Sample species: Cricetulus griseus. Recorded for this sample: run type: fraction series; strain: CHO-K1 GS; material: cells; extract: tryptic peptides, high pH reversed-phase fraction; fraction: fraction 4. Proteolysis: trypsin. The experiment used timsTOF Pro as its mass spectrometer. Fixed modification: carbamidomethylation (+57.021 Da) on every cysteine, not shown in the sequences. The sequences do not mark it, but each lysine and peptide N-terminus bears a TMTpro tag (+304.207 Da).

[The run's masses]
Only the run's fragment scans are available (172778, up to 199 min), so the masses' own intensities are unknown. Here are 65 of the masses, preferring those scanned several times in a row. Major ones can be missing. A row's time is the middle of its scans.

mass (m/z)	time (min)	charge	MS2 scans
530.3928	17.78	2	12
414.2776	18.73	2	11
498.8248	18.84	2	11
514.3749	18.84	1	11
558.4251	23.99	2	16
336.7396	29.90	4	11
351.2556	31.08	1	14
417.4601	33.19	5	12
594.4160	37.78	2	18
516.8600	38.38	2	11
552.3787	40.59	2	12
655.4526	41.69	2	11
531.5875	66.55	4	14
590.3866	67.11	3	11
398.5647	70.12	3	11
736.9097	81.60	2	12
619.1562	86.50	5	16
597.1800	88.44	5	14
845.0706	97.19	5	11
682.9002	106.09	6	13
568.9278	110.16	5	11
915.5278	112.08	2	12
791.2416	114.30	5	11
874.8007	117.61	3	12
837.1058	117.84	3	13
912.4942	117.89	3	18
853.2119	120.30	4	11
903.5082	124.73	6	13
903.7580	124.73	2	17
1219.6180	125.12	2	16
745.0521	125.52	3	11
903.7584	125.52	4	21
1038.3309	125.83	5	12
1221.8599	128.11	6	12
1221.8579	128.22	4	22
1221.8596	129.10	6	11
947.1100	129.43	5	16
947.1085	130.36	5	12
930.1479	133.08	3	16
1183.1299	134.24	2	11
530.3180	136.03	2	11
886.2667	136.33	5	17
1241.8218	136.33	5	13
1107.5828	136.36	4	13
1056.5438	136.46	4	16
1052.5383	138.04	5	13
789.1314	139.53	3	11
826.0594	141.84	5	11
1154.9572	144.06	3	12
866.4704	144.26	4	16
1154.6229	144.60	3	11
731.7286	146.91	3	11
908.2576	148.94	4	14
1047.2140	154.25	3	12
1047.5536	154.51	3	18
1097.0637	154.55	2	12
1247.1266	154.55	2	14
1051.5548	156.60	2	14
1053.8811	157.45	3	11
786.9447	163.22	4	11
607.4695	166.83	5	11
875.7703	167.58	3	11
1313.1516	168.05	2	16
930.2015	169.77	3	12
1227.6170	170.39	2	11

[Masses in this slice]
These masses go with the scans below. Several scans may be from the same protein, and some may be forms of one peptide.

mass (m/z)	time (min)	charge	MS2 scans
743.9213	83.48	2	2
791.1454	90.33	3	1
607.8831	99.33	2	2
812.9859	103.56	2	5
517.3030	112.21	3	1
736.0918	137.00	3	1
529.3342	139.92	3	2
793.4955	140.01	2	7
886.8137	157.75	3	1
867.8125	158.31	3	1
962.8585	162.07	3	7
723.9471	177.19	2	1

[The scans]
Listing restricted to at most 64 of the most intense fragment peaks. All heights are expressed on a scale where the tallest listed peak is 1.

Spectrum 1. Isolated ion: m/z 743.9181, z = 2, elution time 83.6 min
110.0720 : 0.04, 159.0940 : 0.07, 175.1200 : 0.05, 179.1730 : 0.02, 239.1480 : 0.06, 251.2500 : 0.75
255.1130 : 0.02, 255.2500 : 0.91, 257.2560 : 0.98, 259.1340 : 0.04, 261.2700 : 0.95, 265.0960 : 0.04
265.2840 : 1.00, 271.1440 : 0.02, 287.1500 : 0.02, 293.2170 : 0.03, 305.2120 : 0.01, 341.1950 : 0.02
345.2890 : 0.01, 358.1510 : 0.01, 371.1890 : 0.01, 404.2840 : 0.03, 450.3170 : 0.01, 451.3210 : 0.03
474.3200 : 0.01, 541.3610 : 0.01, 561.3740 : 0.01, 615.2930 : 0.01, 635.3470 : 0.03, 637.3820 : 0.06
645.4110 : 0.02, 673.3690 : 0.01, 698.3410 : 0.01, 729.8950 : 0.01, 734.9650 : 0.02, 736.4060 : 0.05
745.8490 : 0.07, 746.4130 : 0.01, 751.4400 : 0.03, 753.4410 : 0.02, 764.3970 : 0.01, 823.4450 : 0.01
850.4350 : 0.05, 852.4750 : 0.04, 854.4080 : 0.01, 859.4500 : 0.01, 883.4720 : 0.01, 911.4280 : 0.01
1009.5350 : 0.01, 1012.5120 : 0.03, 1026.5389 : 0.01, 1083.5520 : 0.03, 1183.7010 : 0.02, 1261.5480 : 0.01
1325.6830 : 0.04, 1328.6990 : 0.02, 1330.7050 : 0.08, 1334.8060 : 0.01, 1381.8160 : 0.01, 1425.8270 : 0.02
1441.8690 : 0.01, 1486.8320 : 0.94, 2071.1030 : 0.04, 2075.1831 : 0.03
Peak annotations: 159.0940 imm W | 305.2120 intact tag | 404.2840 b(1) | 451.3210 y(1) | 635.3470 b(3) | 736.4060 b(4) | 751.4400 y(3) | 850.4350 b(5) | 852.4750 y(4) | 1012.5120 y(5) | 1083.5520 y(6) | 1486.8320 parent
Suggested sequence: VACTNWK, 90%

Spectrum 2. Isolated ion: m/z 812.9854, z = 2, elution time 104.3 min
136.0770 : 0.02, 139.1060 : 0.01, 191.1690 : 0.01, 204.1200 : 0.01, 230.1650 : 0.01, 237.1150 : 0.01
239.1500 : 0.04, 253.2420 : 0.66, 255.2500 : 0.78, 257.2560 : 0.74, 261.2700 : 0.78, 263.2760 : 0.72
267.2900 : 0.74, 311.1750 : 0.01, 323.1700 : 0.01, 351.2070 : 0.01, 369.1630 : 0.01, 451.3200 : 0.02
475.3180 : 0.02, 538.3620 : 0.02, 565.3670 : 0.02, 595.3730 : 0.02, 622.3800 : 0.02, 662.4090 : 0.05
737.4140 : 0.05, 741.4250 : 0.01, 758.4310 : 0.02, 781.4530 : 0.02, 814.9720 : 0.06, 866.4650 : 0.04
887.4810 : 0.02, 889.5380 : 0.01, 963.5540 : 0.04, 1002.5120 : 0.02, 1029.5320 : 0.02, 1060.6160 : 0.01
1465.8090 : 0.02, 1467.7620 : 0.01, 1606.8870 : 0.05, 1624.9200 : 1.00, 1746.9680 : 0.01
Peak annotations: 451.3200 y(1) | 565.3670 b(2) | 622.3800 b(3) | 662.4090 y(3) | 889.5380 y(5) | 963.5540 b(6) | 1060.6160 b(7)
Suggested sequence: FIGNLNPNK, 70% / anything else, 30%

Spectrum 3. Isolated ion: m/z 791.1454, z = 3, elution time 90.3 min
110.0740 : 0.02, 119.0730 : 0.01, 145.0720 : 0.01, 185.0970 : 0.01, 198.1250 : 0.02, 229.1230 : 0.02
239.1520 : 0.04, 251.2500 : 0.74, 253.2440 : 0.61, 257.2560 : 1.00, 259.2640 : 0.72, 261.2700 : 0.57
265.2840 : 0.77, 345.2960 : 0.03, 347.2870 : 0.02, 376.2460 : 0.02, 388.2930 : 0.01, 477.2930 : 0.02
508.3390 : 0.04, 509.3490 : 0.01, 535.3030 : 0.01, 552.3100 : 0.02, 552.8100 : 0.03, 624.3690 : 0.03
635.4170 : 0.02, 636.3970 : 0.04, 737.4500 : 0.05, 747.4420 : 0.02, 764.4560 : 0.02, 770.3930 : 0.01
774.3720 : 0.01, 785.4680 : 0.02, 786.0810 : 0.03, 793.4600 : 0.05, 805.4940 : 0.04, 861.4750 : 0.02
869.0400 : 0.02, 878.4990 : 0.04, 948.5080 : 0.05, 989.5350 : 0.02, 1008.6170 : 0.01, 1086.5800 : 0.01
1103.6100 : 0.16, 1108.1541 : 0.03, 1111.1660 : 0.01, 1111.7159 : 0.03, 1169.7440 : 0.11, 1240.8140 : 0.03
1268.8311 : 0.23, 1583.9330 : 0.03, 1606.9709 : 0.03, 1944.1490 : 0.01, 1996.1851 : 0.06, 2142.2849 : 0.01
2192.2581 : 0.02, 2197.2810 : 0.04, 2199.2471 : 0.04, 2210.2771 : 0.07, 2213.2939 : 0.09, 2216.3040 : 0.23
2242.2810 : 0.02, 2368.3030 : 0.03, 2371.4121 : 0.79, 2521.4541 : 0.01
Peak annotations: 376.2460 b(1) | 477.2930 b(2) | 508.3390 y(2) | 552.3100 y(7)^2 | 624.3690 b(3) | 636.3970 y(3) | 737.4500 b(4) | 747.4420 y(4)-17 | 764.4560 y(4) | 785.4680 parent-17^3 | 861.4750 y(5)-17 | 878.4990 y(5) | 989.5350 y(6)-17 | 1086.5800 y(7)-17 | 1103.6100 y(7) | 1169.7440 b(5) | 1268.8311 b(6) | 1996.1851 y(12) | 2371.4121 parent
Suggested sequence: ATFIKVPQNQQGK, 90%

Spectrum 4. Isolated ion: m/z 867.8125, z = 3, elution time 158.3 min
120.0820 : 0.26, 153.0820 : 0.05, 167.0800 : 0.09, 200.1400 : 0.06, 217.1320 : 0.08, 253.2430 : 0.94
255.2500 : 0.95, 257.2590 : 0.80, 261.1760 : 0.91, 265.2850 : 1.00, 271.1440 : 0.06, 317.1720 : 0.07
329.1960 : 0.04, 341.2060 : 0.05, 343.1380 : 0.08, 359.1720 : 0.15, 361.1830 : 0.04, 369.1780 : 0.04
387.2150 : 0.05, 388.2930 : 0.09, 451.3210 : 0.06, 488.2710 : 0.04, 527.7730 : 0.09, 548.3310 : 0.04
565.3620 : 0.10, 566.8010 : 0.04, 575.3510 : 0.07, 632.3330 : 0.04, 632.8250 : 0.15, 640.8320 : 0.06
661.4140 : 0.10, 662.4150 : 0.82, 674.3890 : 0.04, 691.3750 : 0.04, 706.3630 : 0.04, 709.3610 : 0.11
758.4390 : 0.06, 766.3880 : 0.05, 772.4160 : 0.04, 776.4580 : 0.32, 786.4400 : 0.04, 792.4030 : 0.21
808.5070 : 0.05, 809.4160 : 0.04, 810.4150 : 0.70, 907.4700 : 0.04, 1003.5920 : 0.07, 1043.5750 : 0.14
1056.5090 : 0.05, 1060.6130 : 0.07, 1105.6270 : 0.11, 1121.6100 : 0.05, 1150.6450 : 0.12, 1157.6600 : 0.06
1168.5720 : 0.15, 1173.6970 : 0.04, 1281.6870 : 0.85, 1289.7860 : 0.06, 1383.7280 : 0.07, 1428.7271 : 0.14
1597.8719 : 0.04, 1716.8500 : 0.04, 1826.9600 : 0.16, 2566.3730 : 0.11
Peak annotations: 120.0820 imm F | 359.1720 int(PFN) | 451.3210 y(1) | 548.3310 y(2)-17 | 565.3620 y(2) | 662.4150 y(3) | 709.3610 b(4) | 776.4580 y(4) | 792.4030 b(5)-18 | 810.4150 b(5) | 907.4700 b(6) | 1003.5920 y(6) | 1043.5750 y(7)-17 | 1060.6130 y(7) | 1168.5720 b(8) | 1173.6970 y(8) | 1281.6870 b(9) | 1428.7271 b(10)
Suggested sequence: SESTTPFNLFIGNLNPNK, 99%

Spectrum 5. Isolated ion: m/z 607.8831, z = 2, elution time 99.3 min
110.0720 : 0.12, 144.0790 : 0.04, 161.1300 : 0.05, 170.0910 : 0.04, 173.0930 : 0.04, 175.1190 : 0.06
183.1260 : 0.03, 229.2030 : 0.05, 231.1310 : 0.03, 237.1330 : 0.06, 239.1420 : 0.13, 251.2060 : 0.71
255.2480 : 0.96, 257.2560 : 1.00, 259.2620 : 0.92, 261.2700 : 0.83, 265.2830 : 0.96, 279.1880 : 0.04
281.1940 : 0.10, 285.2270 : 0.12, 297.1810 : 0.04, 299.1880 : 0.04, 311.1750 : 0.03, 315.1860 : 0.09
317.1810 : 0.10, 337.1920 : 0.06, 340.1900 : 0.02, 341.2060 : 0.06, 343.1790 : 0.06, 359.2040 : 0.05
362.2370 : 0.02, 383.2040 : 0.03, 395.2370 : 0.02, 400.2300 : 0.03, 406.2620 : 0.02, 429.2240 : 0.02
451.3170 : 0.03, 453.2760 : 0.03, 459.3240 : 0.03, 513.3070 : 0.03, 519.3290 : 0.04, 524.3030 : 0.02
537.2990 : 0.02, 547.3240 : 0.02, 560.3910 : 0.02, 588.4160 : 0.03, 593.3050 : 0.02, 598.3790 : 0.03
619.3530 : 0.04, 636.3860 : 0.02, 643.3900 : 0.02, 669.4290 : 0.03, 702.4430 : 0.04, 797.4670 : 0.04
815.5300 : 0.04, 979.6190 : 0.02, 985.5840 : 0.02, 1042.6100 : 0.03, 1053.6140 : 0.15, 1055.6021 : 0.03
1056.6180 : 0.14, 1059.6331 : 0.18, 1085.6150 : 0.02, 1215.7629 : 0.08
Peak annotations: 175.1190 y(1) | 383.2040 y(4)-17 | 400.2300 y(4) | 513.3070 y(5) | 702.4430 b(4) | 797.4670 y(8) | 815.5300 b(5)
Suggested sequence: IGLNLPAGR, 20% / LGLNLPAGR, 20% / anything else, 60%

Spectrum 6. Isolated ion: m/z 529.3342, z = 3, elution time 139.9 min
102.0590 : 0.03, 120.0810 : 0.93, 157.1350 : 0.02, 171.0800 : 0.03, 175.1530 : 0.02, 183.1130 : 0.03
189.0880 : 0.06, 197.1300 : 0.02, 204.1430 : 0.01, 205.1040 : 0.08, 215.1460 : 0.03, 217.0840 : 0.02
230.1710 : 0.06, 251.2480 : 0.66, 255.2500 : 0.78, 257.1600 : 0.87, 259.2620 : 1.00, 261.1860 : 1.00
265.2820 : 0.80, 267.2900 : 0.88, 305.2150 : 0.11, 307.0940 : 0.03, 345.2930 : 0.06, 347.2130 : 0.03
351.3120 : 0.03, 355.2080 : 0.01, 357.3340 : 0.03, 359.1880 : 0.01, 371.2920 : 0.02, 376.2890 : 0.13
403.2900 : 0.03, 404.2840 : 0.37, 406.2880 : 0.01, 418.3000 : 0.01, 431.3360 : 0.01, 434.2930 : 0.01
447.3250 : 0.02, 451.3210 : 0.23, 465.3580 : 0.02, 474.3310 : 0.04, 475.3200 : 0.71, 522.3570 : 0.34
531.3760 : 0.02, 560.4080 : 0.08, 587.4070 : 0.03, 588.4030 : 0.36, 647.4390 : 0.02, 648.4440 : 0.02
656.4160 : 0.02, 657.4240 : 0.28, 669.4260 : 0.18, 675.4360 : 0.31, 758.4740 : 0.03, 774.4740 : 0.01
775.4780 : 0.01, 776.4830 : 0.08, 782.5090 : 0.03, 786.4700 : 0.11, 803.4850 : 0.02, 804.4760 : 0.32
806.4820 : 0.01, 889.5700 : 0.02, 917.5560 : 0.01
Peak annotations: 120.0810 imm F | 305.2150 intact tag | 376.2890 a(1) | 404.2840 b(1) | 434.2930 y(1)-17 | 447.3250 a(2) | 451.3210 y(1) | 475.3200 b(2) | 522.3570 y(2) | 560.4080 a(3) | 588.4030 b(3) | 647.4390 a(4) | 657.4240 b(4)-18 | 669.4260 y(3) | 675.4360 b(4) | 776.4830 a(5) | 782.5090 y(4) | 786.4700 b(5)-18 | 804.4760 b(5) | 889.5700 a(6) | 917.5560 b(6)
Suggested sequence: VAISELFAK, 99%

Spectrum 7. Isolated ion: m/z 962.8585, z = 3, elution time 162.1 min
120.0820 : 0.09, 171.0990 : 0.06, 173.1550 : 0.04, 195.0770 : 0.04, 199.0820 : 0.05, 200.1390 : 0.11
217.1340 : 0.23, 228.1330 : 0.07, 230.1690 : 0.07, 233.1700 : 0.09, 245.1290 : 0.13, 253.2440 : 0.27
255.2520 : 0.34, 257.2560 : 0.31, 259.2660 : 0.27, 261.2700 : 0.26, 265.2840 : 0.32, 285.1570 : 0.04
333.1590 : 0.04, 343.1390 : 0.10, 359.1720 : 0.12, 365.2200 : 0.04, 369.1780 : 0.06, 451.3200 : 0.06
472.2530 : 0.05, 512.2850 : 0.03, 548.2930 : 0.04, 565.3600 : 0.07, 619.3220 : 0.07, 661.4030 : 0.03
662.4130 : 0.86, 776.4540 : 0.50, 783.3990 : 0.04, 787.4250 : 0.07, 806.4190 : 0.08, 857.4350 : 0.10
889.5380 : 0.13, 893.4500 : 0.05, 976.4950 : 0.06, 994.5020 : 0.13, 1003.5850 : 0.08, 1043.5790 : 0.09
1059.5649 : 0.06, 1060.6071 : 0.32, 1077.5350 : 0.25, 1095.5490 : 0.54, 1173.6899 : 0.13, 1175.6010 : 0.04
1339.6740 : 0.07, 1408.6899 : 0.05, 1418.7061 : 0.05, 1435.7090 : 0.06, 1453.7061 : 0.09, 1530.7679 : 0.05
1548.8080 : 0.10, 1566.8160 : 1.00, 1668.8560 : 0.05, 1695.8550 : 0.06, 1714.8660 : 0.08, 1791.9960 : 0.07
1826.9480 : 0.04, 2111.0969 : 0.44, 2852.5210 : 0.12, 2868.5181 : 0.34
Relative to scan 4, this peptide measures about 285.14 Da heavier. Recurring here: scan 4's y(1), y(2), y(3), y(4), y(6), y(7) and y(8). Moved by the same mass: scan 4's b(4) to 994.5020 (b(7) here), b(5) to 1095.5490 (b(8) here), b(8) to 1453.7061 (b(11) here), b(9) to 1566.8160 (b(12) here).
Peak annotations: 120.0820 imm F | 200.1390 int(NL-28) | 217.1340 int(PF-28) | 228.1330 int(NL) | 245.1290 int(PF) | 285.1570 int(IGN) | 359.1720 int(PFN) | 451.3200 y(1) | 472.2530 int(PFNL) | 565.3600 y(2) | 619.3220 int(PFNLF) | 662.4130 y(3) | 776.4540 y(4) | 806.4190 b(5) | 889.5380 y(5) | 893.4500 b(6) | 976.4950 b(7)-18 | 994.5020 b(7) | 1003.5850 y(6) | 1043.5790 y(7)-17 | 1060.6071 y(7) | 1077.5350 b(8)-18 | 1095.5490 b(8) | 1173.6899 y(8) | 1339.6740 b(10) | 1435.7090 b(11)-18 | 1453.7061 b(11) | 1548.8080 b(12)-18 | 1566.8160 b(12) | 1695.8550 b(13)-18 | 1791.9960 y(13) | 1826.9480 b(14) | 2111.0969 b(17)
Suggested sequence: VEGSESTTPFNLFIGNLNPNK, 99%

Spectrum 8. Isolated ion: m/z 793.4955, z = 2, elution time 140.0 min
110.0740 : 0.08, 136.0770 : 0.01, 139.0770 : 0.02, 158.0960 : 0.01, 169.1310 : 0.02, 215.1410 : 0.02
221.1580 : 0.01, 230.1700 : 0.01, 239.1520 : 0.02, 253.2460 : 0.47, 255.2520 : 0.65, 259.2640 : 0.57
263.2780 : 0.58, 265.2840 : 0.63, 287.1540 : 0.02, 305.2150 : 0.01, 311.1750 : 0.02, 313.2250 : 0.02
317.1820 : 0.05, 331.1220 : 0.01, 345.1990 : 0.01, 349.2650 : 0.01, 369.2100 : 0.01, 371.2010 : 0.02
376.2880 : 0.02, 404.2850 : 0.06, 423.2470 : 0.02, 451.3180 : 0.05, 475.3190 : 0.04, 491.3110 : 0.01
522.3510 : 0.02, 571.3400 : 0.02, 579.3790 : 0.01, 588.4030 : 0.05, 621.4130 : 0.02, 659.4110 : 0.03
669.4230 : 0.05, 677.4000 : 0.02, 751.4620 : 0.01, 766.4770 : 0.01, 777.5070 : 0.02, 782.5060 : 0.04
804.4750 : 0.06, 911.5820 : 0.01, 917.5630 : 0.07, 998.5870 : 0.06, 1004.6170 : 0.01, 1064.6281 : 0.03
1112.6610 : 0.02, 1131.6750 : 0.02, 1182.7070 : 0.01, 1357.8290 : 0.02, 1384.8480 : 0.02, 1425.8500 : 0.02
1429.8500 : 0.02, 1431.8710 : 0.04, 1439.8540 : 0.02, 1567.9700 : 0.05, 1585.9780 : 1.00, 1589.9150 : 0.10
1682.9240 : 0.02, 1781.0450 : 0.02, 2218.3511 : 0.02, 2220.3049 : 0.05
Same neutral mass as scan 6, in a different charge state and at about the same time. The peaks in common include that scan's b(2), b(3), b(5), b(6), y(1), y(2), y(3) and y(4).
Peak annotations: 305.2150 intact tag | 376.2880 a(1) | 404.2850 b(1) | 451.3180 y(1) | 475.3190 b(2) | 522.3510 y(2) | 588.4030 b(3) | 669.4230 y(3) | 782.5060 y(4) | 804.4750 b(5) | 917.5630 b(6) | 998.5870 y(6) | 1064.6281 b(7) | 1182.7070 y(8) | 1585.9780 parent
Suggested sequence: VAISELFAK, 90%

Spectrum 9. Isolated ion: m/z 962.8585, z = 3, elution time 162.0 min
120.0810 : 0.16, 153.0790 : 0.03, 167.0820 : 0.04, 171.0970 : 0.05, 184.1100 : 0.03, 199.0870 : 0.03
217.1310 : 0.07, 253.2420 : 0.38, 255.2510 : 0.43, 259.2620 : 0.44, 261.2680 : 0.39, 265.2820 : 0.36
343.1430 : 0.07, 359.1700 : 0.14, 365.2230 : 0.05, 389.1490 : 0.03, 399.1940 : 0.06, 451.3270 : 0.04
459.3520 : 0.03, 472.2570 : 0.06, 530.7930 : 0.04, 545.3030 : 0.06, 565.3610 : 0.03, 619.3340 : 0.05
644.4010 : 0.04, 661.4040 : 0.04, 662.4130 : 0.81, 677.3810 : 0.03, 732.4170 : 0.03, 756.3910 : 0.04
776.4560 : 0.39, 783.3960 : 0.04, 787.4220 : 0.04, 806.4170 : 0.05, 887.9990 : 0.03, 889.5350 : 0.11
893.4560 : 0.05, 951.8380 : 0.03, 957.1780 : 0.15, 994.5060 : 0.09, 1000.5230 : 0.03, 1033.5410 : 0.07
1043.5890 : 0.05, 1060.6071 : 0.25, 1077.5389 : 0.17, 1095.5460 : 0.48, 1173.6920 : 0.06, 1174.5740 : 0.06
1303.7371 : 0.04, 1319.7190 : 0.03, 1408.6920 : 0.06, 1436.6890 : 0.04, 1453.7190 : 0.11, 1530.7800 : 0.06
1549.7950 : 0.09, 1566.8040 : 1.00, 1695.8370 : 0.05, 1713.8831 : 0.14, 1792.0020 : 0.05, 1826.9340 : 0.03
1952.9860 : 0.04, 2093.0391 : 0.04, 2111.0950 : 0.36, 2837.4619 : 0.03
The same precursor as scan 7 and at about the same time. Shared peaks include that scan's y(1), y(2), y(3), y(4), y(5), y(7), y(8) and y(13).
Peak annotations: 120.0810 imm F | 359.1700 int(PFN) | 451.3270 y(1) | 472.2570 int(PFNL) | 565.3610 y(2) | 644.4010 y(3)-18 | 662.4130 y(3) | 677.3810 b(4) | 776.4560 y(4) | 806.4170 b(5) | 887.9990 y(13)-17^2 | 889.5350 y(5) | 893.4560 b(6) | 957.1780 parent-17^3 | 994.5060 b(7) | 1043.5890 y(7)-17 | 1060.6071 y(7) | 1077.5389 b(8)-18 | 1095.5460 b(8) | 1173.6920 y(8) | 1174.5740 b(9)-18 | 1303.7371 y(9)-17 | 1436.6890 b(11)-17 | 1453.7190 b(11) | 1549.7950 b(12)-17 | 1566.8040 b(12) | 1695.8370 b(13)-18 | 1713.8831 b(13) | 1792.0020 y(13) | 1826.9340 b(14) | 2111.0950 b(17)
Suggested sequence: VEGSESTTPFNLFIGNLNPNK, 99%

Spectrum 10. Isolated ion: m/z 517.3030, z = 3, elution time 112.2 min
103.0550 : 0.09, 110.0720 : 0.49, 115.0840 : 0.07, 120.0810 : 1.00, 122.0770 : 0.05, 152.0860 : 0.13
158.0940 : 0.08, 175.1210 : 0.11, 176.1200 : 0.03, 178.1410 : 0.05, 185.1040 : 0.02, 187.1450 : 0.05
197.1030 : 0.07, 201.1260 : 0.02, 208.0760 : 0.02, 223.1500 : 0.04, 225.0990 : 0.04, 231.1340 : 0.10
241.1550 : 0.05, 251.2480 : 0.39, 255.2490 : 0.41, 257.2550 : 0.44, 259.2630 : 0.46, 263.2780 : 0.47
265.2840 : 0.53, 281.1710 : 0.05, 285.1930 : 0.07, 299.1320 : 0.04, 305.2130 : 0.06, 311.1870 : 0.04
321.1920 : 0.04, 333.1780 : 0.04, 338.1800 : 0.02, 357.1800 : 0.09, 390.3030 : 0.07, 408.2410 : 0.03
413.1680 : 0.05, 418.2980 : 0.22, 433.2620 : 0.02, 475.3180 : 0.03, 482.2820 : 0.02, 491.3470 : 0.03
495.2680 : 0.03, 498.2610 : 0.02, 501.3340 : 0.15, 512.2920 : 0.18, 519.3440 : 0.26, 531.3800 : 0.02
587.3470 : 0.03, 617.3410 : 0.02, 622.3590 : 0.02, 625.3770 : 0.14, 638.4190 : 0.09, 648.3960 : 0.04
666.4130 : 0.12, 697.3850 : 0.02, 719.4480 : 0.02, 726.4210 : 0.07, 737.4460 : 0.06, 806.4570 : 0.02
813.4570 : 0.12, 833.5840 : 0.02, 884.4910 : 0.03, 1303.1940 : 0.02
Peak annotations: 110.0720 imm H | 120.0810 imm F | 158.0940 y(1)-17 | 175.1210 y(1) | 197.1030 int(SH-28) | 225.0990 int(SH) | 305.2130 intact tag | 338.1800 int(LSH) | 390.3030 a(1) | 418.2980 b(1) | 491.3470 a(2) | 495.2680 y(4)-17 | 501.3340 b(2)-18 | 512.2920 y(4) | 519.3440 b(2) | 625.3770 y(5) | 638.4190 a(3) | 648.3960 b(3)-18 | 666.4130 b(3) | 726.4210 y(6) | 737.4460 b(4) | 813.4570 y(7) | 884.4910 y(8)
Suggested sequence: LTFASTLSHLR, 99%

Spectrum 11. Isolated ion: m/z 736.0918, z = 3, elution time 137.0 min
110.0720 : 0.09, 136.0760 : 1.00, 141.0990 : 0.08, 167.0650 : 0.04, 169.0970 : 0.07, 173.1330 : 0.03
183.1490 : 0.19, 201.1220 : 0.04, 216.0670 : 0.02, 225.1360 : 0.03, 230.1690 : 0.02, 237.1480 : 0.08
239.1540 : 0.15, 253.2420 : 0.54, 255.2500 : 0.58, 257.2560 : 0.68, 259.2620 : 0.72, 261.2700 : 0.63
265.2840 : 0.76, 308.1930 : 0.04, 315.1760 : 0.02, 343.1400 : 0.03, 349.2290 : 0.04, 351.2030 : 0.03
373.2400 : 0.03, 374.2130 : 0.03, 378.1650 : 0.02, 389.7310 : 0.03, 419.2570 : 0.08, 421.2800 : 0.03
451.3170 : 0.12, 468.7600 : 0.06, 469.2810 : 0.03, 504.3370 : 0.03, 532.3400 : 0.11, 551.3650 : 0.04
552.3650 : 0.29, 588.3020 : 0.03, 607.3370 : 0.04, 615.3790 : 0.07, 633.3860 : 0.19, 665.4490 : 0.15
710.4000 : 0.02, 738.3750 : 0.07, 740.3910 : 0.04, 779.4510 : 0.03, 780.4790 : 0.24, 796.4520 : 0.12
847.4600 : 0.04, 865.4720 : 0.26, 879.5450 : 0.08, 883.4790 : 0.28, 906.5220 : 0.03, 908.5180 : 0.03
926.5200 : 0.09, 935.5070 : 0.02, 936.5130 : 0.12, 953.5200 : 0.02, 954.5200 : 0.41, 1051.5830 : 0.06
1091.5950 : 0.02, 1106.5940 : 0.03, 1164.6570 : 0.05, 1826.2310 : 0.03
Peak annotations: 136.0760 imm Y | 378.1650 int(YVD) | 419.2570 b(1) | 451.3170 y(1) | 532.3400 b(2) | 552.3650 y(2) | 588.3020 int(PLYVD) | 615.3790 b(3)-18 | 633.3860 b(3) | 665.4490 y(3) | 780.4790 y(4) | 796.4520 b(4) | 865.4720 b(5)-18 | 879.5450 y(5) | 883.4790 b(5) | 926.5200 a(6) | 936.5130 b(6)-18 | 954.5200 b(6) | 1051.5830 b(7) | 1164.6570 b(8)
Suggested sequence: NLTYSAPLYVDITK, 99%

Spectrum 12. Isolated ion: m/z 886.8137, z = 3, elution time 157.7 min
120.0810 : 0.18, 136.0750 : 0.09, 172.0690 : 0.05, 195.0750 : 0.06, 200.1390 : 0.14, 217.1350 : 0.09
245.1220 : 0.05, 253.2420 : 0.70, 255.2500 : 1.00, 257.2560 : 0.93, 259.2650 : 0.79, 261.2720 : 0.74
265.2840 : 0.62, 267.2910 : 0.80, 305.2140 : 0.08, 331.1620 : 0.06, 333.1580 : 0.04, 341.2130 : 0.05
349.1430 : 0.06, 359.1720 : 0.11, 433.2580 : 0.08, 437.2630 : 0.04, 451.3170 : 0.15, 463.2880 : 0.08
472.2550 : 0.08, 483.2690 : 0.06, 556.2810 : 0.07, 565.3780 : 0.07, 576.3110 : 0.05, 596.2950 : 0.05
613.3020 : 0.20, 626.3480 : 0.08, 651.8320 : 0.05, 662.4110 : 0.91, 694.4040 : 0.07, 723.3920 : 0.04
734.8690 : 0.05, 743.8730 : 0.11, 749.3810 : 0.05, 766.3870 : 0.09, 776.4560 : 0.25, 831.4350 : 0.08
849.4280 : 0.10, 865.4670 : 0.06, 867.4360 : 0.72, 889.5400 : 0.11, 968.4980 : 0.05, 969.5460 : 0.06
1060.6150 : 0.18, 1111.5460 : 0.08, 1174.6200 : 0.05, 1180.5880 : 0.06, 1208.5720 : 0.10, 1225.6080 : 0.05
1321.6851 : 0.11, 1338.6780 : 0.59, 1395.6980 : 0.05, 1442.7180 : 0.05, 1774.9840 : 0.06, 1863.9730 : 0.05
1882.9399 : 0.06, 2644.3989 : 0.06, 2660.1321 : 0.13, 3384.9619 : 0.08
Compared with scan 4, the neutral mass is about 57.00 Da heavier. Shared peaks include that scan's y(1), y(3), y(4) and y(7). Moved by the same mass: scan 4's b(5) to 867.4360 (b(6) here), b(9) to 1338.6780 (b(10) here).
Peak annotations: 120.0810 imm F | 305.2140 intact tag | 359.1720 int(PFN) | 451.3170 y(1) | 472.2550 int(PFNL) | 662.4110 y(3) | 766.3870 b(5) | 776.4560 y(4) | 849.4280 b(6)-18 | 867.4360 b(6) | 889.5400 y(5) | 1060.6150 y(7) | 1111.5460 b(8) | 1208.5720 b(9)-17 | 1225.6080 b(9) | 1338.6780 b(10) | 1774.9840 y(13)-17
Suggested sequence: GSESTTPFNLFIGNLNPNK, 99%

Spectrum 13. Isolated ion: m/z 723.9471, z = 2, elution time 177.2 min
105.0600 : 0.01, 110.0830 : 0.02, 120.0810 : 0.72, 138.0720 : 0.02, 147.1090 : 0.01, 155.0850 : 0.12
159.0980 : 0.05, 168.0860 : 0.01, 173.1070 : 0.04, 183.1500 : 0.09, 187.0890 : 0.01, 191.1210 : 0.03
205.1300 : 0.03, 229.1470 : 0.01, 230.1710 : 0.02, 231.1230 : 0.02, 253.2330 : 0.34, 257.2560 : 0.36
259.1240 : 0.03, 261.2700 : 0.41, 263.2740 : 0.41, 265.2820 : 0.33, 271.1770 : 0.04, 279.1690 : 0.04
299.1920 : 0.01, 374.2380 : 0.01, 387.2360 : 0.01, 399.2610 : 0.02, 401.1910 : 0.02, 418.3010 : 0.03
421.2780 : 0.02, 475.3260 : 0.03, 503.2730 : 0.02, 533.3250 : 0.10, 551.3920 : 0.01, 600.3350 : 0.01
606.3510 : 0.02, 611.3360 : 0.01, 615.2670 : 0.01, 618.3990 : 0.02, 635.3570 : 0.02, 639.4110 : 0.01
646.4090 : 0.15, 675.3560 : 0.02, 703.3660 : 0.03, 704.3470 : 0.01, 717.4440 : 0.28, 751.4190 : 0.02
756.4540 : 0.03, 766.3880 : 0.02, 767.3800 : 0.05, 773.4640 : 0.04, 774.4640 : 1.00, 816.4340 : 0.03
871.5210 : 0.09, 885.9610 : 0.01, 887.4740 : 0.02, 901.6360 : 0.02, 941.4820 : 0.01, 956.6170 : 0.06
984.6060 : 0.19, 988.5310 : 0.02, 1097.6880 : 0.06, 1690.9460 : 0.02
Peak annotations: 120.0810 imm F | 279.1690 y(2) | 418.3010 b(1) | 533.3250 b(2) | 646.4090 b(3) | 717.4440 b(4) | 756.4540 b(5)-18 | 774.4640 b(5) | 871.5210 b(6) | 984.6060 b(7) | 1097.6880 b(8)
Suggested sequence: LDLAGPLLAFL, 99%

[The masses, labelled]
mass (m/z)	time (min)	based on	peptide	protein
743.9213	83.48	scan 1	VACTNWK	Chst13
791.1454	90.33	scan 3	ATFIKVPQNQQGK	Ncl
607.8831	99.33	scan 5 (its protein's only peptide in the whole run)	IGLNLPAGR (only a guess)	Tfap2c, if the peptide is right (rests on one peptide)
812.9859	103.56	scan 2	FIGNLNPNK (uncertain)	Ncl, if the peptide is right
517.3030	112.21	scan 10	LTFASTLSHLR	Polr2b
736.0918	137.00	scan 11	NLTYSAPLYVDITK	Polr2b
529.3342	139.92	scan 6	VAISELFAK	Ncl
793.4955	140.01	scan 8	VAISELFAK	Ncl
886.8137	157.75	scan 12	GSESTTPFNLFIGNLNPNK	Ncl
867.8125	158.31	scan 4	SESTTPFNLFIGNLNPNK	Ncl
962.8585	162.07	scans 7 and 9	VEGSESTTPFNLFIGNLNPNK	Ncl
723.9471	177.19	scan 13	LDLAGPLLAFL	Polr2b

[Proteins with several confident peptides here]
- Scans 3, 4, 6, 7, 8, 9 and 12: 5 peptides of Nucleolin (Ncl, A0A8C2QPD9). These scans cover residues 300-320, 327-335 and 510-522 of its 715 residues. Scan 2 may belong here too.
- Scans 10, 11 and 13: 3 peptides of DNA-directed RNA polymerase subunit beta (Polr2b, A0A061IR03). These scans cover residues 117-130, 393-403 and 473-483 of its 1174 residues.